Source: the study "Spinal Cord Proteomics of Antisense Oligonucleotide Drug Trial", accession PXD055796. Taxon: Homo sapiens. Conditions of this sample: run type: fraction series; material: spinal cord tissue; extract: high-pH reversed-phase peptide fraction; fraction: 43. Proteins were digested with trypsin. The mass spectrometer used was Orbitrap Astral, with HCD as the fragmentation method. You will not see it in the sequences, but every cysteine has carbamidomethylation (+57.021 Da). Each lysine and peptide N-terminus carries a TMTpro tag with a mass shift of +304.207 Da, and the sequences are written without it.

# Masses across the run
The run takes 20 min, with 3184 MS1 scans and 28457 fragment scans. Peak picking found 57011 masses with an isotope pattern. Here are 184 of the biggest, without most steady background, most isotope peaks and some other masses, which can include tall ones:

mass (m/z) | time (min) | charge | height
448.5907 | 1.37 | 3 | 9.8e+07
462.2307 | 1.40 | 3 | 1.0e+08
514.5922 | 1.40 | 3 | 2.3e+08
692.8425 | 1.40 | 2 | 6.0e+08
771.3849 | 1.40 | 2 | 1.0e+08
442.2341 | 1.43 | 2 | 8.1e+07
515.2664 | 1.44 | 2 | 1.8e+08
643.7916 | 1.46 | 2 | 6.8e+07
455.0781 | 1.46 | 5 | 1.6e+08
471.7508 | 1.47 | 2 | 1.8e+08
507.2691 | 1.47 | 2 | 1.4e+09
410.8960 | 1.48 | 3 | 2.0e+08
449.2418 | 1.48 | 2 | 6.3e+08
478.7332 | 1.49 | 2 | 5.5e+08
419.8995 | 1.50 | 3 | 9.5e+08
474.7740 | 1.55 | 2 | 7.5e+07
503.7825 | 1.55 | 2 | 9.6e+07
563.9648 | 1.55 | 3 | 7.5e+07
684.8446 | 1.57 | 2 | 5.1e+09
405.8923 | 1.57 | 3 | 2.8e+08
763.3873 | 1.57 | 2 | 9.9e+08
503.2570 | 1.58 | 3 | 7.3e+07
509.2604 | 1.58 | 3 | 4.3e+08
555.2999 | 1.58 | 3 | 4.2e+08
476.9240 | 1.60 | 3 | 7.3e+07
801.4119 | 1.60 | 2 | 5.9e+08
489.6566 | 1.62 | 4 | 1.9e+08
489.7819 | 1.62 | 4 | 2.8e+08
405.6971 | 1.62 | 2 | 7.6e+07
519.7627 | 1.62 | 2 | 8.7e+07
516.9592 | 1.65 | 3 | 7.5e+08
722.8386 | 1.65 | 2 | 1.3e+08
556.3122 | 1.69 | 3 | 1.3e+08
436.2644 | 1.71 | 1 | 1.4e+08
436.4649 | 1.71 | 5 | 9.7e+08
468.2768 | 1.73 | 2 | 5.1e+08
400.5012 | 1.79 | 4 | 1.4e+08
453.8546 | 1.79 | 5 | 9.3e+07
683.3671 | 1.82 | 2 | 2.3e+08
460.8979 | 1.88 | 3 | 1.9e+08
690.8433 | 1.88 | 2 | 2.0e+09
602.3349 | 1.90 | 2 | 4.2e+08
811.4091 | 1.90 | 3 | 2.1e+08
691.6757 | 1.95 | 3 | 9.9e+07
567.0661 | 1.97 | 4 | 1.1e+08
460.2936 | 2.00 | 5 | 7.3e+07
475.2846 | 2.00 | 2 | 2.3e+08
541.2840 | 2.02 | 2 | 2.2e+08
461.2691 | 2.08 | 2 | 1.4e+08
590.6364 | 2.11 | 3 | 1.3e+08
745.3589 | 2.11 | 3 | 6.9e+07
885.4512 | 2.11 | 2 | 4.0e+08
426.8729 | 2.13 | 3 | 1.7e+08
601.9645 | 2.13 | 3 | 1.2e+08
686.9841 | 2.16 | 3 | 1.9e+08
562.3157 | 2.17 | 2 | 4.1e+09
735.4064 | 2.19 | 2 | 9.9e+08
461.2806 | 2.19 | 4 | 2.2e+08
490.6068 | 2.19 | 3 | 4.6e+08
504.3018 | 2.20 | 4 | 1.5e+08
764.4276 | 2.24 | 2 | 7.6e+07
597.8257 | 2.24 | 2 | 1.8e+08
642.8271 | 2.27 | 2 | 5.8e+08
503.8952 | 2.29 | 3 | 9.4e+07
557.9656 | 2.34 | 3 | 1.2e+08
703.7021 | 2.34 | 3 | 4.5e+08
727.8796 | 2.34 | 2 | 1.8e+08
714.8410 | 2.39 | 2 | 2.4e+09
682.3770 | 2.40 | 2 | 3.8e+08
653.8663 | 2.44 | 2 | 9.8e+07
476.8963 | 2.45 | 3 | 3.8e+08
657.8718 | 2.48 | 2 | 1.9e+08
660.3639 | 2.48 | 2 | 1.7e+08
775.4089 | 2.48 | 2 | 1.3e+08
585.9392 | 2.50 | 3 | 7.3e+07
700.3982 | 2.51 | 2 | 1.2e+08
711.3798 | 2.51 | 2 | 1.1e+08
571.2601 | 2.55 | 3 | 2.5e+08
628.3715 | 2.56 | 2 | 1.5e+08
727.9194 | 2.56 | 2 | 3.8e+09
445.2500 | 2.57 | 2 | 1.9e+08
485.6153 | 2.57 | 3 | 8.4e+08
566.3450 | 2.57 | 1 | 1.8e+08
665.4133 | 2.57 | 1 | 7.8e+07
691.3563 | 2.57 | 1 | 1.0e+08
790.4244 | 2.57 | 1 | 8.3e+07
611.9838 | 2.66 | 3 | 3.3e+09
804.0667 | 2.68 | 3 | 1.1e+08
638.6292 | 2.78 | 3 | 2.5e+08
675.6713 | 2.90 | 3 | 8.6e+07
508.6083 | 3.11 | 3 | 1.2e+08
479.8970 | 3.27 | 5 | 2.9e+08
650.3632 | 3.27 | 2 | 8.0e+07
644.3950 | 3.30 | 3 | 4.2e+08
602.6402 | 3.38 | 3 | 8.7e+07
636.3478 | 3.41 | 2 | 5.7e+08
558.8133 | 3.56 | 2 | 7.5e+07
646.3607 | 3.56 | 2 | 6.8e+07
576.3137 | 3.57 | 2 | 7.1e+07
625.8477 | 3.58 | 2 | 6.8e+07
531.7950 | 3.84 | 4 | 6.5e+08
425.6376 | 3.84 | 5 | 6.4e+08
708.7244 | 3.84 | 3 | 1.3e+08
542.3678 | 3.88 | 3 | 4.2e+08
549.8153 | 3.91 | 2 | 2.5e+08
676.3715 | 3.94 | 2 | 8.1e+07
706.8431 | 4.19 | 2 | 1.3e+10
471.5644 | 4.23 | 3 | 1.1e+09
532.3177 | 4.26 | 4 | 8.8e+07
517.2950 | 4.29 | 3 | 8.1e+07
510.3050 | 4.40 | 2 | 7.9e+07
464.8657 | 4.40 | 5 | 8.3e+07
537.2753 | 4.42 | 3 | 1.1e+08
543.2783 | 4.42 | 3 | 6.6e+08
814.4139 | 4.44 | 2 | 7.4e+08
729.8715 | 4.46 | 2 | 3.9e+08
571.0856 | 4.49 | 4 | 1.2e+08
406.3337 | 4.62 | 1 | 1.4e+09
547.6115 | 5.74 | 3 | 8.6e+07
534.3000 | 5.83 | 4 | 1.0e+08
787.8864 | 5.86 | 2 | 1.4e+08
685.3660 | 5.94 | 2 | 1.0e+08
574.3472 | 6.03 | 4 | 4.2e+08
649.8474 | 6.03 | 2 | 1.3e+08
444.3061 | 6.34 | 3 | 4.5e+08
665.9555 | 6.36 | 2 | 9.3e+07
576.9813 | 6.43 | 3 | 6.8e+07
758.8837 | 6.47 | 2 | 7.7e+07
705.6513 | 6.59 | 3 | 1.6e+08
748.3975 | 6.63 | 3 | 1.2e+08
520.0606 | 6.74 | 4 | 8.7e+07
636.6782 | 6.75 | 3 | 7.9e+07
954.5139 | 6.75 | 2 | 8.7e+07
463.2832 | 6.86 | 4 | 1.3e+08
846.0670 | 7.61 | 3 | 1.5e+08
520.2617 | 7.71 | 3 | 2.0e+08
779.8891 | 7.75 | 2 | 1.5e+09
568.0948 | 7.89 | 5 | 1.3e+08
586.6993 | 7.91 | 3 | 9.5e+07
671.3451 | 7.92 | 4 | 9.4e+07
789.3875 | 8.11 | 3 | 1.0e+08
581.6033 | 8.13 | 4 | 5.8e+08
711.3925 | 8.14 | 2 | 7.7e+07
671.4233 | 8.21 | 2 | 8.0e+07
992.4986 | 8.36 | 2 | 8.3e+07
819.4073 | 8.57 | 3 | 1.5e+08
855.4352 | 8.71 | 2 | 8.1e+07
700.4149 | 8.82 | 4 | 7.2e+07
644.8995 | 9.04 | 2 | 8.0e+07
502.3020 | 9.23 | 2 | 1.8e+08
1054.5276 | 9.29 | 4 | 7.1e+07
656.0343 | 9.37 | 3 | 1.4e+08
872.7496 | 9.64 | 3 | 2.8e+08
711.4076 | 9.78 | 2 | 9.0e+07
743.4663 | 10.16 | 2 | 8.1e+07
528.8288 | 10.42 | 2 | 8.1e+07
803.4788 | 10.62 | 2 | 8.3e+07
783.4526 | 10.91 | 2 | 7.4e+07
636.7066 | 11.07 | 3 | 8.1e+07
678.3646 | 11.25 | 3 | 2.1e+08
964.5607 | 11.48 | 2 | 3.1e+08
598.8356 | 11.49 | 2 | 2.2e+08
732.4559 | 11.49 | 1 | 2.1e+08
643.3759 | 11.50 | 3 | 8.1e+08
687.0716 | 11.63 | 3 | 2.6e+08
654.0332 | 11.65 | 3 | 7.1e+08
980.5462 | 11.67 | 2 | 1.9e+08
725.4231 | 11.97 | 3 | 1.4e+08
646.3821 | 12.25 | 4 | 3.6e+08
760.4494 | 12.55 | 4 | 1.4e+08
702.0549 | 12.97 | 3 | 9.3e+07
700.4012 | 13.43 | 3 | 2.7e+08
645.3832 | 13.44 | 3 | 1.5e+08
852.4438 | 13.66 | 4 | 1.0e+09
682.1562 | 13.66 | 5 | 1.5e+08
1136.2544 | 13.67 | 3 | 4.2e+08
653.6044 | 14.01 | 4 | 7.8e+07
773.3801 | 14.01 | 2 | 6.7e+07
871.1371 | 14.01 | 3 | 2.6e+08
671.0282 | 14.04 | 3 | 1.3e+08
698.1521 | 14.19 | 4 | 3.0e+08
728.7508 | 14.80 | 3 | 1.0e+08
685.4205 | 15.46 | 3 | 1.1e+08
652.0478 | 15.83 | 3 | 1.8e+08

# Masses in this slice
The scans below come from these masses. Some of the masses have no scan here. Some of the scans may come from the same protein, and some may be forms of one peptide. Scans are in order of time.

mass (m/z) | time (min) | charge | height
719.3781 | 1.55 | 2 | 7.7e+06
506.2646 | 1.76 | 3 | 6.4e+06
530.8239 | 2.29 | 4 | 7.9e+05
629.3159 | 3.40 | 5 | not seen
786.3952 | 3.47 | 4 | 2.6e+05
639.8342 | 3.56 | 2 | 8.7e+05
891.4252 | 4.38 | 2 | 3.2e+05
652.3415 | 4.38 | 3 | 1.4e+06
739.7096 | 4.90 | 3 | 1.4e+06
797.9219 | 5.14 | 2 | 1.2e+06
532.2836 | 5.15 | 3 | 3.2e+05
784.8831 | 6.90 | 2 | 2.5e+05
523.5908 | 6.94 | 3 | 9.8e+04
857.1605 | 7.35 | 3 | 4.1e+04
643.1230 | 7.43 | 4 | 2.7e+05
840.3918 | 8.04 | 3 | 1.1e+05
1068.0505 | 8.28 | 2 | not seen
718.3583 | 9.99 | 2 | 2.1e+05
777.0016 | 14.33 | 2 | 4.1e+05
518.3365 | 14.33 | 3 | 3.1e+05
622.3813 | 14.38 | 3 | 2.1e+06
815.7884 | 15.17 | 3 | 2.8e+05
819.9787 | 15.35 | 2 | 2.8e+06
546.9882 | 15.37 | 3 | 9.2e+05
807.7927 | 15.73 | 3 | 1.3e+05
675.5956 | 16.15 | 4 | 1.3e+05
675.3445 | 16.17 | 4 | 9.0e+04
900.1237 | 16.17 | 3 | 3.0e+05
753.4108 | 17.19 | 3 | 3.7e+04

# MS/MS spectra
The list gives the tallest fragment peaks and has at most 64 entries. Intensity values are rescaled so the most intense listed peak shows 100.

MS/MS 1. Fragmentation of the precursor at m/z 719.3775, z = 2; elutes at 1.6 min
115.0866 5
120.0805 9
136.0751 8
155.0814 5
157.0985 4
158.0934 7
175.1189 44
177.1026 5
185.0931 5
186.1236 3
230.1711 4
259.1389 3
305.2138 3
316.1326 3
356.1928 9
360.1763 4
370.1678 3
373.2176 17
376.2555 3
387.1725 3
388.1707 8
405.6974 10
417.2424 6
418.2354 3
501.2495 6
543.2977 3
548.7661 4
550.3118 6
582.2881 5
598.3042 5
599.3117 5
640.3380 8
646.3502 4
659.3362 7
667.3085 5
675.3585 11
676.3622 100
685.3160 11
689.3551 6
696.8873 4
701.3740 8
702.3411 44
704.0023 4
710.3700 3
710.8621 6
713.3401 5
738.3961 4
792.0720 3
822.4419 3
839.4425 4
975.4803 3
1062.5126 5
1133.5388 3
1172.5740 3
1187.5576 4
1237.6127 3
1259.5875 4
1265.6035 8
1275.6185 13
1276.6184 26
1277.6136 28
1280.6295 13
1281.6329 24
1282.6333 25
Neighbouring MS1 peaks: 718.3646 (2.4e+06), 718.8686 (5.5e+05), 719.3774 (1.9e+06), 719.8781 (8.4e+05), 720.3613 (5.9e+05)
Putative peptide: ASSTSTPEPTR
Est. probability: 99%
Competing matches: none in contention
From: Protein enabled homolog (ENAH, Q8N8S7)
What each peak is: [(175.1189, "y1"), (373.2176, "y3"), (356.1928, "y3-NH3"), (158.0934, "y1-NH3"), (710.8621, "prec-NH3^2+"), (550.3118, "b3"), (599.3117, "y5"), (582.2881, "y5-NH3"), (1062.5126, "y10"), (839.4425, "b6"), (738.3961, "b5"), (975.4803, "y9"), (305.2138, "cleaved tag"), (710.3700, "prec-H2O^2+"), (259.1389, "y2-NH3"), (376.2555, "b1")]

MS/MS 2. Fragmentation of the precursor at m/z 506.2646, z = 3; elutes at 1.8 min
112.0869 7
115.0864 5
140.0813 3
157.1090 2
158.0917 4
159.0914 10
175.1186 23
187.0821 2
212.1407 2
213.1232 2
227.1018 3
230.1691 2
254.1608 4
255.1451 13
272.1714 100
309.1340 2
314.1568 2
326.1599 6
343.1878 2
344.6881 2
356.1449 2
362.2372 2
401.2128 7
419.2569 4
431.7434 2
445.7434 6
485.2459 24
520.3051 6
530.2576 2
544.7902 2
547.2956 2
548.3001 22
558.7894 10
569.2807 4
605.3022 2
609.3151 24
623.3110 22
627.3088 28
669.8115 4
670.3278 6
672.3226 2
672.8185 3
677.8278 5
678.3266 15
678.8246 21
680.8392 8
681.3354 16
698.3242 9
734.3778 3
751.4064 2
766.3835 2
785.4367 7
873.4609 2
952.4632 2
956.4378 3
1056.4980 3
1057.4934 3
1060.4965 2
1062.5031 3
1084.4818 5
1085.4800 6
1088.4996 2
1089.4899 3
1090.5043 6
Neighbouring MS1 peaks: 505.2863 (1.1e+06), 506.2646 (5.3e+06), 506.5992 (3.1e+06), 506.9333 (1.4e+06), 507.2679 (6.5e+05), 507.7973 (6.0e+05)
Putative peptide: GGEWRPEEPR
Est. probability: 99%
Competing matches: none in contention
From: Isoform 2 of Protein RUFY3 (RUFY3, Q7L099-2)
What each peak is: [(272.1714, "y2"), (627.3088, "y5"), (485.2459, "y7^2+"), (175.1186, "y1"), (623.3110, "b8^2+"), (548.3001, "b3"), (255.1451, "y2-NH3"), (558.7894, "b7^2+"), (159.0914, "Imm-W"), (401.2128, "y3"), (112.0869, "Imm-R-NH3"), (445.7434, "b5^2+"), (520.3051, "a3"), (158.0917, "y1-NH3"), (569.2807, "y9-H2O^2+"), (254.1608, "y2-H2O"), (419.2569, "b2"), (734.3778, "b4"), (227.1018, "internal PE"), (343.1878, "internal WR"), (873.4609, "b5-NH3"), (356.1449, "internal PEE"), (157.1090, "y1-H2O"), (530.2576, "y4"), (314.1568, "y5^2+"), (362.2372, "b1"), (766.3835, "y6-NH3"), (952.4632, "y7-NH3")]

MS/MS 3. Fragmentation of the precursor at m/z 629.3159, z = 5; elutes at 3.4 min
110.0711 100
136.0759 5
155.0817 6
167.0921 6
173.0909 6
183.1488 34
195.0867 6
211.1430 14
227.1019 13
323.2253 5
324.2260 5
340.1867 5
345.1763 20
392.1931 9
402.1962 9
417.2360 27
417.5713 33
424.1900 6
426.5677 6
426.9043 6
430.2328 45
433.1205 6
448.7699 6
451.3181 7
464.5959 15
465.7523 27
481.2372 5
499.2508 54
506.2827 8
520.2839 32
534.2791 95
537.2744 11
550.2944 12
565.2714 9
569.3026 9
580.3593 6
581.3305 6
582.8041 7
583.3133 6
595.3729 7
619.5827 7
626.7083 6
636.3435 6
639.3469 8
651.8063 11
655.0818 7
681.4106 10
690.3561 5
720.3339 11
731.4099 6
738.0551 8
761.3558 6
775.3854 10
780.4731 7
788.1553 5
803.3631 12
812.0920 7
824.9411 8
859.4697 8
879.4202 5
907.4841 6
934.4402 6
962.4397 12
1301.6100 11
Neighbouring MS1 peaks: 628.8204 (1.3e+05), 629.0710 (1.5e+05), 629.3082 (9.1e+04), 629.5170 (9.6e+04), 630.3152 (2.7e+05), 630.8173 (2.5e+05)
Putative peptide: REGPDAHPILAADGHPELGPDGHPGPGTA
Est. probability: 90%
Competing matches: none in contention
From: Integrin alpha-7 (ITGA7, Q13683)
What each peak is: [(110.0711, "Imm-H"), (534.2791, "b7^2+"), (499.2508, "y6"), (430.2328, "b5^2+"), (183.1488, "internal PI-CO"), (465.7523, "b6^2+"), (345.1763, "y4"), (211.1430, "internal PI"), (227.1019, "internal PE"), (962.4397, "y11"), (1301.6100, "y14"), (402.1962, "y5"), (639.3469, "b9^2+"), (859.4697, "b5"), (582.8041, "b8^2+"), (155.0817, "internal GP"), (195.0867, "internal GH"), (581.3305, "internal PILAAD"), (731.4099, "b11^2+"), (426.9043, "b9^3+ iso1"), (173.0909, "y2-H2O"), (426.5677, "b9^3+"), (167.0921, "internal GH-CO"), (324.2260, "internal PIL"), (340.1867, "internal PEL"), (481.2372, "y6-H2O")]

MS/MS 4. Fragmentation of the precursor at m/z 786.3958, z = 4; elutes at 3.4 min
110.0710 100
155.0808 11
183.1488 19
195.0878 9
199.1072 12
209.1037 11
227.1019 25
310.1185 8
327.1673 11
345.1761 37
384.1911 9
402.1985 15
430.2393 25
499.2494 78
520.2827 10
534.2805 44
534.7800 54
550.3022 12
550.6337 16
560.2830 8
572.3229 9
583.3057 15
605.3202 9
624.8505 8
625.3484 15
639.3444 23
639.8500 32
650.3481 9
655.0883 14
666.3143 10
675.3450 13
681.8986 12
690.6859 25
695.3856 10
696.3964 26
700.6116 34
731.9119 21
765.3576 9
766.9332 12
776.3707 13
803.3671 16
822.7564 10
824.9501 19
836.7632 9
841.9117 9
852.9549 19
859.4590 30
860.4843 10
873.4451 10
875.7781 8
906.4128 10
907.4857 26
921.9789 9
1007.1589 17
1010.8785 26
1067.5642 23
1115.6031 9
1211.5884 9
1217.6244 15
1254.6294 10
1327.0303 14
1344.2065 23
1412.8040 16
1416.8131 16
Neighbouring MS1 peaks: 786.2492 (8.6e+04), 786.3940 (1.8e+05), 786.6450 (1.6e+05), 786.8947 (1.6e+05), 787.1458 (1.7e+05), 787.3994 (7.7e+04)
Same neutral mass as scan 3, in a different charge state and at about the same time. The peaks in common include that scan's b5, b5^2+, b7^2+, b9^2+, y4, y5 and y6.
Putative peptide: REGPDAHPILAADGHPELGPDGHPGPGTA
Est. probability: 90%
Competing matches: none in contention
From: Integrin alpha-7 (ITGA7, Q13683)
What each peak is: [(110.0710, "Imm-H"), (499.2494, "y6"), (534.7800, "b7^2+ iso1"), (534.2805, "b7^2+"), (345.1761, "y4"), (639.8500, "b9^2+ iso1"), (859.4590, "b5"), (430.2393, "b5^2+"), (1067.5642, "b7"), (639.3444, "b9^2+"), (852.9549, "b14^2+"), (402.1985, "y5"), (766.9332, "b12^2+"), (327.1673, "y4-H2O"), (384.1911, "y5-H2O")]

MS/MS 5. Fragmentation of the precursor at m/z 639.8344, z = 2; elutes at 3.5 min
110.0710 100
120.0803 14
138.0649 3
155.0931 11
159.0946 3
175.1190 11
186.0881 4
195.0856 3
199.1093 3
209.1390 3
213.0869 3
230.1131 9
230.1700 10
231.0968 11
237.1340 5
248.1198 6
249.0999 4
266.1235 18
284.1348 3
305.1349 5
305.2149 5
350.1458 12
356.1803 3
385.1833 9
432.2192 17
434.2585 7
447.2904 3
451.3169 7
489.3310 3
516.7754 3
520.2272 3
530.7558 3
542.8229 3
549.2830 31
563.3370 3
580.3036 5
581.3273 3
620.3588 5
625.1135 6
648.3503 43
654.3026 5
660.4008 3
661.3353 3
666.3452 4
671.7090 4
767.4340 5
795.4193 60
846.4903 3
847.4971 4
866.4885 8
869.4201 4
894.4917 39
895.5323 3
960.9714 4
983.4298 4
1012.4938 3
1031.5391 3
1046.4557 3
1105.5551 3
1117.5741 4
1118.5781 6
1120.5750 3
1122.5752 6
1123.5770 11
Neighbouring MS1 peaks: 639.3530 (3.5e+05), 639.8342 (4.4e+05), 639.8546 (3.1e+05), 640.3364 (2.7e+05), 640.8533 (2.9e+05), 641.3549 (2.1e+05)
Putative peptide: EDVFVHQT
Est. probability: 99%
Competing matches: none in contention
From: Y-box-binding protein 3 (YBX3, P16989) (or a close relative)
What each peak is: [(110.0710, "Imm-H"), (795.4193, "b4"), (648.3503, "b3"), (894.4917, "b5"), (549.2830, "b2"), (266.1235, "internal HQ"), (120.0803, "Imm-F"), (231.0968, "y2-NH3"), (230.1131, "y2-H2O"), (385.1833, "y3"), (866.4885, "a5"), (434.2585, "b1"), (248.1198, "y2"), (620.3588, "a3"), (237.1340, "internal VH"), (305.2149, "cleaved tag"), (580.3036, "b7^2+"), (209.1390, "internal VH-CO"), (1031.5391, "b6")]

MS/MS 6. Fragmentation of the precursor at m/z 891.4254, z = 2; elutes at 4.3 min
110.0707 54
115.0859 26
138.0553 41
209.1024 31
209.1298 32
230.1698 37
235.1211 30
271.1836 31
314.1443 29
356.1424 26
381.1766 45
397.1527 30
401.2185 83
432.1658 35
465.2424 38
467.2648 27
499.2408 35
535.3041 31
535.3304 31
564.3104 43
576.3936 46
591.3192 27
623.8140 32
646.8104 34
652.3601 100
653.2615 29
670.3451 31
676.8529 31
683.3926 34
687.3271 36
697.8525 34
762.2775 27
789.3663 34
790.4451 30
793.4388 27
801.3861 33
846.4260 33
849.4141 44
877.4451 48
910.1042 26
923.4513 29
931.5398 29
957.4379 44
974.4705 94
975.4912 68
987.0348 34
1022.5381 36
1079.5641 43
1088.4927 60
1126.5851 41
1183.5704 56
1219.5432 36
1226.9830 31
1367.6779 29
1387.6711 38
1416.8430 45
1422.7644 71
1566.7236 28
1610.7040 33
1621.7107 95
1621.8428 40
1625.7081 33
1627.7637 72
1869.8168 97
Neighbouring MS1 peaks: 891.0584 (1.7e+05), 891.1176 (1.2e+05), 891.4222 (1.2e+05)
Putative peptide: CVEDVSLCNPER
Est. probability: 90%
Competing matches: none in contention
From: BTB/POZ domain-containing protein 8 (BTBD8, Q5XKL5)
What each peak is: [(974.4705, "y8"), (401.2185, "y3"), (957.4379, "y8-NH3"), (564.3104, "b2"), (465.2424, "b1")]

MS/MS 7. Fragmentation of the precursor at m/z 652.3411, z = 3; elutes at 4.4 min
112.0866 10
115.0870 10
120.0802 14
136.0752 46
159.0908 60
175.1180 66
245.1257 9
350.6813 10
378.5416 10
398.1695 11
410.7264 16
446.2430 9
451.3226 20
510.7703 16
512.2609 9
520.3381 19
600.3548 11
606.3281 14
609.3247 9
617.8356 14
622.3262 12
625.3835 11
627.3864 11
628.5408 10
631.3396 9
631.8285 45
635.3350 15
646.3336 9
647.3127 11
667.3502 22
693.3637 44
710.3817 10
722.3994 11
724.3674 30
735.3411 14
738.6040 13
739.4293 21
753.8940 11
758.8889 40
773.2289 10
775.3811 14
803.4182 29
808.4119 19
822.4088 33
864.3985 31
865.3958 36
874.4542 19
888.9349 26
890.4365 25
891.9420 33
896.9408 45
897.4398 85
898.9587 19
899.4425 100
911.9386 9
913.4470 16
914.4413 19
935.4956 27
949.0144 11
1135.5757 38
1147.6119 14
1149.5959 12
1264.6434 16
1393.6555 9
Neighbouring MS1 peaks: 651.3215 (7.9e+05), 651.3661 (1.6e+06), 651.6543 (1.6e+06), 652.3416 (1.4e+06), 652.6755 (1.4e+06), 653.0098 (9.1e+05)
Putative peptide: TREEAELEANSVFR
Est. probability: 99%
Competing matches: none in contention
From: UMP-CMP kinase 2, mitochondrial (CMPK2, Q5EBM0)
What each peak is: [(175.1180, "y1"), (631.8285, "b8^2+"), (693.3637, "y6"), (758.8889, "b11-H2O^2+"), (1135.5757, "y10"), (822.4088, "y7"), (724.3674, "b10^2+"), (803.4182, "b4-NH3"), (935.4956, "y8"), (667.3502, "b9^2+"), (808.4119, "b12-H2O^2+"), (874.4542, "b5-NH3"), (410.7264, "b4^2+"), (510.7703, "b6^2+"), (120.0802, "Imm-F"), (775.3811, "y13^2+"), (622.3262, "y5"), (112.0866, "Imm-R-NH3"), (1393.6555, "y12"), (646.3336, "prec-H2O^3+"), (446.2430, "b5^2+")]

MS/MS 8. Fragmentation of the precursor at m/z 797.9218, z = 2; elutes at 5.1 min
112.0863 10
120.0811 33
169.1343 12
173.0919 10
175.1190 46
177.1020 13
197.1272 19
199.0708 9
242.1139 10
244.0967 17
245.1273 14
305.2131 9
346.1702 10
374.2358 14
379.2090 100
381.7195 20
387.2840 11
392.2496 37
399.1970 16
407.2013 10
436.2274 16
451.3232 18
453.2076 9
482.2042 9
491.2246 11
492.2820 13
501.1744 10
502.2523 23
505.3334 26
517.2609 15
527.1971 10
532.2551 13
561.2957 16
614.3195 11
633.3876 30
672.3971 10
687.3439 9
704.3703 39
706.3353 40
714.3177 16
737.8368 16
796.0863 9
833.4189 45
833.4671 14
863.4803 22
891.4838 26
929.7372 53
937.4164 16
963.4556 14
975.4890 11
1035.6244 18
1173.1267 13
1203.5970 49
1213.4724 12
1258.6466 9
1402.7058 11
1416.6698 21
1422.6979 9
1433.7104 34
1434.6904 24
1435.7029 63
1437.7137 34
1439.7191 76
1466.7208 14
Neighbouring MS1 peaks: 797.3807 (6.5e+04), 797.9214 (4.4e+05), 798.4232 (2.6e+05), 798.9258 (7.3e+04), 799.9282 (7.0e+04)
Putative peptide: SLQEEPVEGFR
Est. probability: 99%
Competing matches: none in contention
From: Ubiquitin-conjugating enzyme E2 R2 (UBE2R2, Q712K3)
What each peak is: [(379.2090, "y3"), (1203.5970, "y10"), (175.1190, "y1"), (833.4189, "y7"), (704.3703, "y6"), (392.2496, "b1"), (120.0811, "Imm-F"), (633.3876, "b3"), (505.3334, "b2"), (891.4838, "b5"), (863.4803, "a5"), (1402.7058, "b10-H2O"), (491.2246, "y4-NH3"), (112.0863, "Imm-R-NH3"), (687.3439, "y6-NH3"), (305.2131, "cleaved tag")]

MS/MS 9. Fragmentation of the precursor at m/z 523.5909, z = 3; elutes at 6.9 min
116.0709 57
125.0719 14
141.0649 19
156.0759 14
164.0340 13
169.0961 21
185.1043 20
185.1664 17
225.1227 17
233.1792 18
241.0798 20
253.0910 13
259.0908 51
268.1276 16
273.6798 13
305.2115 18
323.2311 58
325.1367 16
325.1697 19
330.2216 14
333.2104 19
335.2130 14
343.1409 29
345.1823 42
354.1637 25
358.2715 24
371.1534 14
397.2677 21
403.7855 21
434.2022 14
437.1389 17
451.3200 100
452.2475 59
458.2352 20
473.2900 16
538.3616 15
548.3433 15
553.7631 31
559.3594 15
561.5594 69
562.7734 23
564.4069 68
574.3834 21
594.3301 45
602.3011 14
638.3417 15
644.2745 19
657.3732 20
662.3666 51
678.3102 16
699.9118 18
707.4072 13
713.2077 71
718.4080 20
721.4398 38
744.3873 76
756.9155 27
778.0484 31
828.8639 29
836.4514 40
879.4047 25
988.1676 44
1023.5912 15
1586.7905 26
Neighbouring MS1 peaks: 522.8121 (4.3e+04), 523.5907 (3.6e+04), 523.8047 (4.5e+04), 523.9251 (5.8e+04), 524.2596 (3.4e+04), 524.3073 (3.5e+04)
Putative peptide: M(ox)AALEQCLSEP
Est. probability: 90%
Competing matches: none in contention
From: Neurochondrin (NCDN, Q9UBB6)
What each peak is: [(452.2475, "b1"), (116.0709, "y1"), (594.3301, "b3"), (836.4514, "b5"), (707.4072, "b4")]

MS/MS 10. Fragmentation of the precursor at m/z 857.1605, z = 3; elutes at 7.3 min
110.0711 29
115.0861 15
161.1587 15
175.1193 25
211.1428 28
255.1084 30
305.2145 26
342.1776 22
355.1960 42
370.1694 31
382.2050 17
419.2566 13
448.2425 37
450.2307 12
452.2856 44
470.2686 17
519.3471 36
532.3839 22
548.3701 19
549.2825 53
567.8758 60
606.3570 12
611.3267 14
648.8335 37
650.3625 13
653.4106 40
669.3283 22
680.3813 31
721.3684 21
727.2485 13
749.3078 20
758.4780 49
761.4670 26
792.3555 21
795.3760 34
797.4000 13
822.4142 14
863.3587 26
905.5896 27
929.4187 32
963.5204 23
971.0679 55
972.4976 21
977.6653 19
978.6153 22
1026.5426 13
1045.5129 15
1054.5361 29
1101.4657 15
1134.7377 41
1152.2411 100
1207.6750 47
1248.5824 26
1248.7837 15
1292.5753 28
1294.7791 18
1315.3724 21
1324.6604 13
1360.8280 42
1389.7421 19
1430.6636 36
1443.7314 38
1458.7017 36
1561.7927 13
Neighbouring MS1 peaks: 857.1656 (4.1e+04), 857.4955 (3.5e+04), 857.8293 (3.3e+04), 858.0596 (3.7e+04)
Putative peptide: FCGQLGSPLGNPPGKK
Est. probability: 99%
Competing matches: none in contention
From: Complement C1r subcomponent (C1R, P00736)
What each peak is: [(567.8758, "y5^2+"), (971.0679, "y14-NH3^2+"), (758.4780, "y9^2+"), (452.2856, "b1"), (355.1960, "internal LGSP"), (1134.7377, "y5"), (653.4106, "y7^2+"), (519.3471, "y4^2+"), (1054.5361, "b7"), (305.2145, "cleaved tag"), (669.3283, "b3"), (382.2050, "internal PLGN"), (1248.7837, "y6"), (797.4000, "b4")]

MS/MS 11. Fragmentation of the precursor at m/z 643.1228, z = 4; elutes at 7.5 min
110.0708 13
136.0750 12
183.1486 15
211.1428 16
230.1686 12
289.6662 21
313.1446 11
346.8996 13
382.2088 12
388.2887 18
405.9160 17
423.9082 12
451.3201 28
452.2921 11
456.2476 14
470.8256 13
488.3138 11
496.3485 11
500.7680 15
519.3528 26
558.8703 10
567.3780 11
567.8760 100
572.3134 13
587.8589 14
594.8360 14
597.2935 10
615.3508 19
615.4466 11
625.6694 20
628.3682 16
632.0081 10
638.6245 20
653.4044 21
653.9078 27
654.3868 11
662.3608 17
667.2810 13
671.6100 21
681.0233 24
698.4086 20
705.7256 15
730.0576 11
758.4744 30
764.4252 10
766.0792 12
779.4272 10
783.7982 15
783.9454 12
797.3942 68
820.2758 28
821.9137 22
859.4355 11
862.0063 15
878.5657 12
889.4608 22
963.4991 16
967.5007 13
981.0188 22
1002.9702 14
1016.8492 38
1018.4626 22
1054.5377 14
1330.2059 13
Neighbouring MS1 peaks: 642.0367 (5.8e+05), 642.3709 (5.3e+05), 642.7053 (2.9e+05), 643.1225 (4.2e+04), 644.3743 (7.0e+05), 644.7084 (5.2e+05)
Same neutral mass as scan 10, at another charge and at about the same time. Shared peaks include that scan's b4, b7, y4^2+, y5^2+, y7^2+ and y9^2+.
Putative peptide: FCGQLGSPLGNPPGKK
Est. probability: 99%
Competing matches: none in contention
From: Complement C1r subcomponent (C1R, P00736)
What each peak is: [(567.8760, "y5^2+"), (797.3942, "b4"), (758.4744, "y9^2+"), (451.3201, "y1"), (653.9078, "y7^2+ iso1"), (519.3528, "y4^2+"), (653.4044, "y7^2+"), (638.6245, "prec-H2O^4+"), (1054.5377, "b7"), (967.5007, "b6"), (470.8256, "y3^2+"), (382.2088, "internal PLGN")]

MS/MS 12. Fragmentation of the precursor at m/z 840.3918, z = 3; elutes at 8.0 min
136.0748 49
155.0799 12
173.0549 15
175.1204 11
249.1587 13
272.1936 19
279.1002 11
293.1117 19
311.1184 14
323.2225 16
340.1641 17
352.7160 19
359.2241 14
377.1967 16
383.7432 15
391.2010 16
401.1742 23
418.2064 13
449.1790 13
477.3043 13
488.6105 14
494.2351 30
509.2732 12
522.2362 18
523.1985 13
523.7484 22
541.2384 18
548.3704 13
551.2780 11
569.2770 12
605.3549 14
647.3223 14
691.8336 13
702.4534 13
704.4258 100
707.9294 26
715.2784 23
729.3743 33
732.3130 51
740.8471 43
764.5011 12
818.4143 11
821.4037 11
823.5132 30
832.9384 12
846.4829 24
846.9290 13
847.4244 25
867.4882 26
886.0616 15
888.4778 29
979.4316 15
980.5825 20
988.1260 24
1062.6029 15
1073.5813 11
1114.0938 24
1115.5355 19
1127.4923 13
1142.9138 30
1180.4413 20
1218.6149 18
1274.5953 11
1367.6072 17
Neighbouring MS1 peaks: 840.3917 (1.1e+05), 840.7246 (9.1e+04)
Putative peptide: ATLNYLN(deam)GDYEVEPGCGGER
Est. probability: 70%
Competing matches: none in contention
From: Adenylate cyclase type 5 (ADCY5, O95622), if the peptide is right
What each peak is: [(704.4258, "b4"), (732.3130, "y7"), (136.0748, "Imm-Y"), (867.4882, "b5"), (715.2784, "y7-NH3"), (401.1742, "y4-NH3"), (980.5825, "b6"), (391.2010, "internal LNY"), (477.3043, "b2"), (418.2064, "y4"), (175.1204, "y1")]

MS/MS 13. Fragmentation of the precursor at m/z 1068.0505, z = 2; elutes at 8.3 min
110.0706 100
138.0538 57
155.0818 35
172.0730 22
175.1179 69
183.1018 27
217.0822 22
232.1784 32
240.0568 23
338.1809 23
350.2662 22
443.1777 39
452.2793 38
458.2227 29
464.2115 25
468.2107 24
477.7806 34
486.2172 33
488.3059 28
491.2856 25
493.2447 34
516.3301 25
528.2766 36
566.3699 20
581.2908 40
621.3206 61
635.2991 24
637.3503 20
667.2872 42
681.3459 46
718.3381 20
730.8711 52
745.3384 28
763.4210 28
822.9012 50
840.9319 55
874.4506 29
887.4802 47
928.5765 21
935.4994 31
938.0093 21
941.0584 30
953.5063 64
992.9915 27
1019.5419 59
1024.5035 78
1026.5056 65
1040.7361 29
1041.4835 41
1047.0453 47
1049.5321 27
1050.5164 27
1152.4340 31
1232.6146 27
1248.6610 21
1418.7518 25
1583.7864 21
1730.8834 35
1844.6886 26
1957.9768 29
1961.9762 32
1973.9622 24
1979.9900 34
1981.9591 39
Putative peptide: GEEPAVTEETLCVGLAR
Est. probability: 90%
Competing matches: none in contention
From: Diphthine methyl ester synthase (DPH5, Q9H2P9)
What each peak is: [(175.1179, "y1"), (822.9012, "y15^2+"), (887.4802, "b6"), (491.2856, "b2"), (1418.7518, "y13")]

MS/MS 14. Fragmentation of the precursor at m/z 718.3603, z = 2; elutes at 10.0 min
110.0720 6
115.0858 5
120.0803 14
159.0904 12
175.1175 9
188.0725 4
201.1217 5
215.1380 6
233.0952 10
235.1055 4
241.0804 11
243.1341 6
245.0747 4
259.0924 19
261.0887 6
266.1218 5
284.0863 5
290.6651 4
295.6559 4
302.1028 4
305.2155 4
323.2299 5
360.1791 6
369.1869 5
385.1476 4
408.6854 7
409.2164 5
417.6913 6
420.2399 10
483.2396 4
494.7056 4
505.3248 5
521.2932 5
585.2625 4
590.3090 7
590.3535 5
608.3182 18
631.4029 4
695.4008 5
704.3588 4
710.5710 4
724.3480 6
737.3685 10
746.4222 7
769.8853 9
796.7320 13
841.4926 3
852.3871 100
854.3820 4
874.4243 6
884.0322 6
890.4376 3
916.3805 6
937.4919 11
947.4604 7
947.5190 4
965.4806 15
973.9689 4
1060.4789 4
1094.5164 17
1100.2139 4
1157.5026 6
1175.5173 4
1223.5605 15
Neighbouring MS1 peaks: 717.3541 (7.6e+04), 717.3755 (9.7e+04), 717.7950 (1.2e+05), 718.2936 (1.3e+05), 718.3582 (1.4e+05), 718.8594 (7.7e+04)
Putative peptide: unassigned

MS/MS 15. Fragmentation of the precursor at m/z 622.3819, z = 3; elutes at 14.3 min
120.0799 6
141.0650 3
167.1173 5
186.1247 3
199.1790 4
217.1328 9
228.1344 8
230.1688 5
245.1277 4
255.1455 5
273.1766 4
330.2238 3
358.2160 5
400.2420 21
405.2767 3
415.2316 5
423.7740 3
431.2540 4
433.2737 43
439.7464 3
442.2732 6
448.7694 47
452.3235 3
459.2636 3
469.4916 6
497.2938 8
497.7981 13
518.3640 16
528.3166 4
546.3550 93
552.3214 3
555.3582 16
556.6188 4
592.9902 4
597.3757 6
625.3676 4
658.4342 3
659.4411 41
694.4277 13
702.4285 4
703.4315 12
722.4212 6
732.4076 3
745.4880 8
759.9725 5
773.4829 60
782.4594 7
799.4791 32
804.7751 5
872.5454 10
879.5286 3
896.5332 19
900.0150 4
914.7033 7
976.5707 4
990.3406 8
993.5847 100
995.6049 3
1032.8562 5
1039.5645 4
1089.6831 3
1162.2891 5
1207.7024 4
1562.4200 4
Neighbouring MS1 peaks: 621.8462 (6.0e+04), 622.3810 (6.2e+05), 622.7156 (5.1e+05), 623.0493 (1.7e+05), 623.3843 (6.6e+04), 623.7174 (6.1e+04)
Putative peptide: GALINVPPPFLGLPR
Est. probability: 99%
Competing matches: none in contention
From: Valine--tRNA ligase (VARS1, P26640)
What each peak is: [(993.5847, "y9"), (546.3550, "b3"), (773.4829, "b5"), (448.7694, "y8^2+"), (433.2737, "b2"), (659.4411, "b4"), (799.4791, "y7"), (400.2420, "y7^2+"), (896.5332, "y8"), (518.3640, "a3"), (555.3582, "y5"), (872.5454, "b6"), (217.1328, "internal PF-CO"), (745.4880, "a5"), (228.1344, "internal IN"), (497.2938, "y9^2+"), (782.4594, "y7-NH3"), (442.2732, "y4"), (120.0799, "Imm-F"), (415.2316, "internal PFLG"), (255.1455, "y2-NH3"), (528.3166, "internal PFLGL"), (245.1277, "internal PF"), (625.3676, "internal PPFLGL"), (702.4285, "y6"), (976.5707, "y9-NH3"), (405.2767, "a2")]

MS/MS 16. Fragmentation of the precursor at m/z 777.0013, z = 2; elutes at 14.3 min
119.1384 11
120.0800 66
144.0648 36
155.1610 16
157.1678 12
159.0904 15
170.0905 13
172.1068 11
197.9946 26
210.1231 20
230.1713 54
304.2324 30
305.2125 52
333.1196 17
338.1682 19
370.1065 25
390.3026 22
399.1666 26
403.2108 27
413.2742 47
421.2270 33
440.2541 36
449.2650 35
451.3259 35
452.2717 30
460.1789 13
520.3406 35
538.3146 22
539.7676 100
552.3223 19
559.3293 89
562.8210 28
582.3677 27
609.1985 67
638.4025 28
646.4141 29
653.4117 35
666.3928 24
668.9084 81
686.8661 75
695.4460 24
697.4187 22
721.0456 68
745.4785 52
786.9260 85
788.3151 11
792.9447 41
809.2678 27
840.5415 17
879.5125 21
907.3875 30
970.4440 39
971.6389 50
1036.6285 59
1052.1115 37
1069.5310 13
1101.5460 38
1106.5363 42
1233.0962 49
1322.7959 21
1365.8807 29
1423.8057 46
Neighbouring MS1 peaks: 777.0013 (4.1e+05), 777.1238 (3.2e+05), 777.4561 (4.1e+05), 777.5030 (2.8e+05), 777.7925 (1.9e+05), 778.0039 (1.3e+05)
Putative peptide: IVEVLLMK
Est. probability: 90%
Competing matches: none in contention
From: RNA-binding motif protein, X chromosome (RBMX, P38159) (or a close relative)
What each peak is: [(1036.6285, "y6"), (305.2125, "cleaved tag"), (745.4785, "b4"), (971.6389, "b6"), (451.3259, "y1"), (646.4141, "b3"), (582.3677, "y2"), (695.4460, "y3"), (390.3026, "a1"), (840.5415, "b5-H2O")]

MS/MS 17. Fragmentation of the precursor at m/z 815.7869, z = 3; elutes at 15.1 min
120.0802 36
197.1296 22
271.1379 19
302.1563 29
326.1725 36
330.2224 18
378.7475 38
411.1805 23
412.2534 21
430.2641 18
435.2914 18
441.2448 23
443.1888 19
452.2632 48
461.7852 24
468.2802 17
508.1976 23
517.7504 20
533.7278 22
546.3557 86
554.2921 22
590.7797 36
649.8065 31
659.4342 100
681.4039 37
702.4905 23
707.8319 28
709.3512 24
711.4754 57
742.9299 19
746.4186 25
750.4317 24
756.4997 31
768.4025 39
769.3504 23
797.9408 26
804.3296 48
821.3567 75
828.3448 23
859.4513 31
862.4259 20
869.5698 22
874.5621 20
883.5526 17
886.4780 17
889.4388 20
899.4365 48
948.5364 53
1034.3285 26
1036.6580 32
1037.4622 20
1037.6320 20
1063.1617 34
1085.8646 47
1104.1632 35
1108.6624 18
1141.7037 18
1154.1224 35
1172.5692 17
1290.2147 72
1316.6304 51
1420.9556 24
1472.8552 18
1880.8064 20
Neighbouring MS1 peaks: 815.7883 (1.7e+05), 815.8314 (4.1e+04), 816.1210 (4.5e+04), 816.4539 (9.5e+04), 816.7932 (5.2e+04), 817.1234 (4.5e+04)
Putative peptide: QLLPLFLPPTTVPPECYR
Est. probability: 80%
Competing matches: none in contention
From: Neurochondrin (NCDN, Q9UBB6), if the peptide is right
What each peak is: [(659.4342, "b3"), (546.3557, "b2"), (821.3567, "y6"), (1316.6304, "y11"), (804.3296, "y6-NH3"), (120.0802, "Imm-F"), (649.8065, "y11-H2O^2+"), (756.4997, "b4"), (411.1805, "y6^2+"), (869.5698, "b5")]

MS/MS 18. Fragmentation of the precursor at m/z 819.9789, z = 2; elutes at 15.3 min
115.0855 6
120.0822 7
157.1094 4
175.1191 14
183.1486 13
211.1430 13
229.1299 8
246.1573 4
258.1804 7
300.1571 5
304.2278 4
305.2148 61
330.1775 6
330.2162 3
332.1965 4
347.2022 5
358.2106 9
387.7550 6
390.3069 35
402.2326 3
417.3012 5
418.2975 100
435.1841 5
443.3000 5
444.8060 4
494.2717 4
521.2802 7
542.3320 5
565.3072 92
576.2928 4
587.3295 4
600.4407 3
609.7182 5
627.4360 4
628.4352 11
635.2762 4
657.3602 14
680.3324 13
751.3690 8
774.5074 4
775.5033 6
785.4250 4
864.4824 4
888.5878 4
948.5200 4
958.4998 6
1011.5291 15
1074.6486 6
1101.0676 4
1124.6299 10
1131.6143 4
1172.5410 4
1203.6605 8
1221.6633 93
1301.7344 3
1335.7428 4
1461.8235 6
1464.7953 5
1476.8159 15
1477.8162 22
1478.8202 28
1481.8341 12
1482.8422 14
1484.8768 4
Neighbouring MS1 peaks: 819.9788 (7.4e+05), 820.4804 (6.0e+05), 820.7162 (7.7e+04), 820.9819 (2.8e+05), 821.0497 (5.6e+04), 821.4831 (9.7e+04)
Putative peptide: LPIFIADAFTAR
Est. probability: 99%
Competing matches: none in contention
From: Phenazine biosynthesis-like domain-containing protein (PBLD, P30039)
What each peak is: [(418.2975, "b1"), (1221.6633, "y11"), (565.3072, "y5"), (305.2148, "cleaved tag"), (390.3069, "a1"), (1011.5291, "y9"), (175.1191, "y1"), (657.3602, "internal PIFIAD"), (183.1486, "internal PI-CO"), (680.3324, "y6"), (211.1430, "internal PI"), (628.4352, "b3"), (358.2106, "internal PIF"), (751.3690, "y7"), (229.1299, "y2-NH3"), (1203.6605, "y11-H2O"), (120.0822, "Imm-F"), (330.1775, "y3-NH3"), (775.5033, "b4"), (1074.6486, "b7"), (300.1571, "internal IAD"), (542.3320, "internal PIFIA"), (347.2022, "y3"), (435.1841, "internal DAFT"), (494.2717, "y4"), (888.5878, "b5"), (332.1965, "internal FIA"), (246.1573, "y2"), (157.1094, "y1-H2O"), (600.4407, "a3")]

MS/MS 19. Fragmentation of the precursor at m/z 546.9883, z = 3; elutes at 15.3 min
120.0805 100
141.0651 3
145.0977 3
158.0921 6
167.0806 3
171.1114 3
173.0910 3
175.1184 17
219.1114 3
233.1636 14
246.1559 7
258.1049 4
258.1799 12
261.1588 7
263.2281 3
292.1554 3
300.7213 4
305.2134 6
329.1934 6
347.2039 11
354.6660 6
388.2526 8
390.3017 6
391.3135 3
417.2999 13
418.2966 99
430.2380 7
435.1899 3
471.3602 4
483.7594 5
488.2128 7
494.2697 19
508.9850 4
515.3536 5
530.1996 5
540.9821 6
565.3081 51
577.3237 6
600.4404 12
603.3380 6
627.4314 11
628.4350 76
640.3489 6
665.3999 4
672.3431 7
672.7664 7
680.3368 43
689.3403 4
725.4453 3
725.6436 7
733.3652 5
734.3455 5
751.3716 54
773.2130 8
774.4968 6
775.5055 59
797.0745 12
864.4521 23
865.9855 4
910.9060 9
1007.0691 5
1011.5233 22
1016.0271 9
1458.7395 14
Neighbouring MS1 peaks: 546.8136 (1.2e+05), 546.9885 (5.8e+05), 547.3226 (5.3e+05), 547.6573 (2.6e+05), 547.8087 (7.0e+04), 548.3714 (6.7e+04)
The same neutral mass as scan 18, in a different charge state and at about the same time. The peaks in common include that scan's y1, y2, y3, y4, y5, y6, y7 and y9.
Putative peptide: LPIFIADAFTAR
Est. probability: 99%
Competing matches: none in contention
From: Phenazine biosynthesis-like domain-containing protein (PBLD, P30039)
What each peak is: [(120.0805, "Imm-F"), (418.2966, "b1"), (628.4350, "b3"), (775.5055, "b4"), (751.3716, "y7"), (565.3081, "y5"), (680.3368, "y6"), (864.4521, "y8"), (1011.5233, "y9"), (494.2697, "y4"), (175.1184, "y1"), (233.1636, "internal IF-CO"), (600.4404, "a3"), (347.2039, "y3"), (246.1559, "y2"), (261.1588, "internal IF"), (390.3017, "a1"), (158.0921, "y1-NH3"), (540.9821, "prec-H2O^3+"), (329.1934, "y3-H2O"), (305.2134, "cleaved tag"), (733.3652, "y7-H2O"), (734.3455, "y7-NH3"), (515.3536, "b2"), (173.0910, "internal TA"), (219.1114, "internal AF"), (145.0977, "internal TA-CO"), (435.1899, "internal DAFT")]

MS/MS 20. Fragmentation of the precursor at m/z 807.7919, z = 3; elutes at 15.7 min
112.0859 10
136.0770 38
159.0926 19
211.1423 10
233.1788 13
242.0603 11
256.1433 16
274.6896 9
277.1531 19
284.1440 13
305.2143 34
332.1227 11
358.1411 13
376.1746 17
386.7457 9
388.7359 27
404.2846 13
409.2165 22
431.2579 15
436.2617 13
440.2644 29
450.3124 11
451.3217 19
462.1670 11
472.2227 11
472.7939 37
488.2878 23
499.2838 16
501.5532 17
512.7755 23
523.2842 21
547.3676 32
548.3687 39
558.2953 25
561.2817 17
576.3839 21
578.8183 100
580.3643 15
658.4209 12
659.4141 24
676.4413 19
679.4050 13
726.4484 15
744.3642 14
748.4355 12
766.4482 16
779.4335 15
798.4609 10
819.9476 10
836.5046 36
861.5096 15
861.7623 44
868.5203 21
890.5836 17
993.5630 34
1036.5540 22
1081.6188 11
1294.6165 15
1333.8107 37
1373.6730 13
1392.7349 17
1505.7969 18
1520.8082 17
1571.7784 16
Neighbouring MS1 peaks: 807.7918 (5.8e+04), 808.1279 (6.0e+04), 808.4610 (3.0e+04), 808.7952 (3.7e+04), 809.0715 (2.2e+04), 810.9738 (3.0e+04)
Putative peptide: NFLSLNYLAEYLQPK
Est. probability: 99%
Competing matches: none in contention
From: Transforming growth factor beta receptor type 3 (TGFBR3, Q03167)
What each peak is: [(548.3687, "y2"), (136.0770, "Imm-Y"), (305.2143, "cleaved tag"), (993.5630, "b6"), (659.4141, "y3-NH3"), (451.3217, "y1"), (676.4413, "y3"), (766.4482, "b4"), (861.5096, "b5-H2O"), (679.4050, "b3"), (748.4355, "b4-H2O"), (658.4209, "y3-H2O"), (1081.6188, "y6"), (819.9476, "y11-NH3^2+"), (274.6896, "y2^2+"), (386.7457, "y4-NH3^2+")]

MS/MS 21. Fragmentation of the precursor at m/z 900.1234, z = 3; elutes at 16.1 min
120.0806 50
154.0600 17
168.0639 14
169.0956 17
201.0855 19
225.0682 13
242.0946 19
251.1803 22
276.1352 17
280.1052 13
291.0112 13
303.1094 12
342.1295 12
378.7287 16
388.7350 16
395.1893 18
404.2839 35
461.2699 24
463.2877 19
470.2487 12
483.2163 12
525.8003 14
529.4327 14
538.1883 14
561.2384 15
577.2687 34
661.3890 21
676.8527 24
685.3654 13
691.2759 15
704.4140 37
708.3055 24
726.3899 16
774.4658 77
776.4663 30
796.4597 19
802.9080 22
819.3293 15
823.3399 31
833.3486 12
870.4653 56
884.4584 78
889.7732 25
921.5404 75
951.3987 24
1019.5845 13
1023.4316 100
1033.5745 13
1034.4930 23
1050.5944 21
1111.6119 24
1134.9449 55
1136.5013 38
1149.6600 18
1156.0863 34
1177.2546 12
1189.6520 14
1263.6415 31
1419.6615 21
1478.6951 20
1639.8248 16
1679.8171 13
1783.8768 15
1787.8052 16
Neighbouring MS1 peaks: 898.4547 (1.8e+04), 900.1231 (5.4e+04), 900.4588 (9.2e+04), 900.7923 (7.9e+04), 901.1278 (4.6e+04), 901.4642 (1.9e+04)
Putative peptide: VEQLFQVMNGILAQDSACSQR
Est. probability: 90%
Competing matches: none in contention
From: DNA-dependent protein kinase catalytic subunit (PRKDC, P78527)
What each peak is: [(774.4658, "b4"), (921.5404, "b5"), (120.0806, "Imm-F"), (404.2839, "b1"), (823.3399, "y7"), (708.3055, "y6"), (951.3987, "y8"), (1419.6615, "y13"), (661.3890, "b3"), (691.2759, "y6-NH3")]

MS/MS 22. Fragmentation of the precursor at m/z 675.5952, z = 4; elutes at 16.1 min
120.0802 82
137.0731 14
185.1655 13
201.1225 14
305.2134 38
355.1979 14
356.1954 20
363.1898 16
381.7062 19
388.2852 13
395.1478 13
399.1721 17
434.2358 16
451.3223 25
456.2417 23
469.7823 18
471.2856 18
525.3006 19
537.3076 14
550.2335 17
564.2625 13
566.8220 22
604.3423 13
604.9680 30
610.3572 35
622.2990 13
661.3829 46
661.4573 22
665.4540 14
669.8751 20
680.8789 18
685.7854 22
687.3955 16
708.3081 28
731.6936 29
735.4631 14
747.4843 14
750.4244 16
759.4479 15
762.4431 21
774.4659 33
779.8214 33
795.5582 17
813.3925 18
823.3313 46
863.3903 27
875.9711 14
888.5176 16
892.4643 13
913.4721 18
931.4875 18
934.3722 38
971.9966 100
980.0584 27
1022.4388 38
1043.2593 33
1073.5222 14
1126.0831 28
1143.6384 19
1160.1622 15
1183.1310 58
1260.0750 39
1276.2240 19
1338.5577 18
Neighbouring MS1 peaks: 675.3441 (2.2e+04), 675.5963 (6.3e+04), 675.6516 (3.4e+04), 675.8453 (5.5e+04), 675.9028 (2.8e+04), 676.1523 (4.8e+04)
Putative peptide: VEQLFQVMNGILAQDSACSQR isolated at M+1
Est. probability: 85%
Competing matches: none in contention
From: DNA-dependent protein kinase catalytic subunit (PRKDC, P78527)
What each peak is: [(120.0802, "Imm-F"), (823.3313, "y7"), (661.3829, "b3"), (934.3722, "y8-NH3"), (305.2134, "cleaved tag"), (1022.4388, "y9"), (774.4659, "b4"), (708.3081, "y6"), (550.2335, "y4")]

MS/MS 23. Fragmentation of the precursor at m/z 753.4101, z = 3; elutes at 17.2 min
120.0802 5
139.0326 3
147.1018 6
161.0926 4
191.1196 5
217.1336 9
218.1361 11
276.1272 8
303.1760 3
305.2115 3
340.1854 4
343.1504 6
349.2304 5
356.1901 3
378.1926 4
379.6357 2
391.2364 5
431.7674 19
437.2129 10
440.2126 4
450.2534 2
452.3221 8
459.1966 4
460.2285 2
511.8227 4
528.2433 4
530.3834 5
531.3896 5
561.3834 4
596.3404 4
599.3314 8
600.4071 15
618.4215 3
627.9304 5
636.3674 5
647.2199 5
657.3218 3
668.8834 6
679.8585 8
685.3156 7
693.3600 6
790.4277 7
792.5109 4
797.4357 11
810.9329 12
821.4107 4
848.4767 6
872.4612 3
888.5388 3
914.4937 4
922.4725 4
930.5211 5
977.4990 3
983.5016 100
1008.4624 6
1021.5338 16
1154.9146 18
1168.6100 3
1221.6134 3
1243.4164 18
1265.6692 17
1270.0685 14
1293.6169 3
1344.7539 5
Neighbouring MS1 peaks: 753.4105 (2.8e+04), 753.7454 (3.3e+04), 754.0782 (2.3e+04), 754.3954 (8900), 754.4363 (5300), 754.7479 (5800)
Putative peptide: LLSPFMPFVTEELFQR
Est. probability: 99%
Competing matches: none in contention
From: Valine--tRNA ligase (VARS1, P26640)
What each peak is: [(1265.6692, "y10"), (1021.5338, "y8"), (600.4071, "b3-H2O"), (120.0802, "Imm-F"), (531.3896, "b2"), (821.4107, "y6"), (922.4725, "y7"), (303.1760, "y2"), (618.4215, "b3"), (1168.6100, "y9"), (450.2534, "y3")]

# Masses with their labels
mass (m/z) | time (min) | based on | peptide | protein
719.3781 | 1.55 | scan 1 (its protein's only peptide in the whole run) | ASSTSTPEPTR | ENAH (rests on one peptide)
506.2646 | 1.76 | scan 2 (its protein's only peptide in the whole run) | GGEWRPEEPR | RUFY3 (rests on one peptide)
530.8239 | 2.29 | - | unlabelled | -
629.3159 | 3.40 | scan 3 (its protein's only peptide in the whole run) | REGPDAHPILAADGHPELGPDGHPGPGTA | ITGA7 (rests on one peptide)
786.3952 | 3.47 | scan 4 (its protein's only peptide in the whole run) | REGPDAHPILAADGHPELGPDGHPGPGTA | ITGA7 (rests on one peptide)
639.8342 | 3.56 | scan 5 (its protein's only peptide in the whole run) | EDVFVHQT | YBX3 (or a close relative) (rests on one peptide)
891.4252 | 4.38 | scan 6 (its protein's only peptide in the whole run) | CVEDVSLCNPER | BTBD8 (rests on one peptide)
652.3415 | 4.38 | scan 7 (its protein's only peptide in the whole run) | TREEAELEANSVFR | CMPK2 (rests on one peptide)
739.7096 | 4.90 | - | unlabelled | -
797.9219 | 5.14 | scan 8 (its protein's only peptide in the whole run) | SLQEEPVEGFR | UBE2R2 (rests on one peptide)
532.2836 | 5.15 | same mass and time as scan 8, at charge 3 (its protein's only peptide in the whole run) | SLQEEPVEGFR | UBE2R2 (rests on one peptide)
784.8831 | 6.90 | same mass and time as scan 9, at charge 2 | M(ox)AALEQCLSEP | NCDN
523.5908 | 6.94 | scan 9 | M(ox)AALEQCLSEP | NCDN
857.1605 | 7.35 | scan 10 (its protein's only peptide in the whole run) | FCGQLGSPLGNPPGKK | C1R (rests on one peptide)
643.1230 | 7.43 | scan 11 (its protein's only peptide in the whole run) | FCGQLGSPLGNPPGKK | C1R (rests on one peptide)
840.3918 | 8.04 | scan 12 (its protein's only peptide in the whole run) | ATLNYLN(deam)GDYEVEPGCGGER (uncertain) | ADCY5, if the peptide is right (rests on one peptide)
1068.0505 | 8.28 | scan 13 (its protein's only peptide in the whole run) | GEEPAVTEETLCVGLAR | DPH5 (rests on one peptide)
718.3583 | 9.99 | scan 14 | unlabelled | -
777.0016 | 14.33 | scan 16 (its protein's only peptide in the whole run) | IVEVLLMK | RBMX (or a close relative) (rests on one peptide)
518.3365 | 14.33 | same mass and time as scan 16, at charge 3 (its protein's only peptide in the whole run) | IVEVLLMK | RBMX (or a close relative) (rests on one peptide)
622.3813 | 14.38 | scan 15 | GALINVPPPFLGLPR | VARS1
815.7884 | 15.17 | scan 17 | QLLPLFLPPTTVPPECYR (uncertain) | NCDN, if the peptide is right
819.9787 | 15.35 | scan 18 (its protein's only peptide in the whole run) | LPIFIADAFTAR | PBLD (rests on one peptide)
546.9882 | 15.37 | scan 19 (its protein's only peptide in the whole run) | LPIFIADAFTAR | PBLD (rests on one peptide)
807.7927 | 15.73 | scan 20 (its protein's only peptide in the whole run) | NFLSLNYLAEYLQPK | TGFBR3 (rests on one peptide)
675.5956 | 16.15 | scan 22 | VEQLFQVMNGILAQDSACSQR isolated at M+1 | PRKDC
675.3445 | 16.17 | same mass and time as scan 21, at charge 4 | VEQLFQVMNGILAQDSACSQR | PRKDC
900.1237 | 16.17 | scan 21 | VEQLFQVMNGILAQDSACSQR | PRKDC
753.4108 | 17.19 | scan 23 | LLSPFMPFVTEELFQR | VARS1

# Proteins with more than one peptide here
- Scans 15 and 23: 2 peptides of Valine--tRNA ligase (VARS1, P26640). These scans cover residues 619-633 and 1059-1074 of its 1264 residues.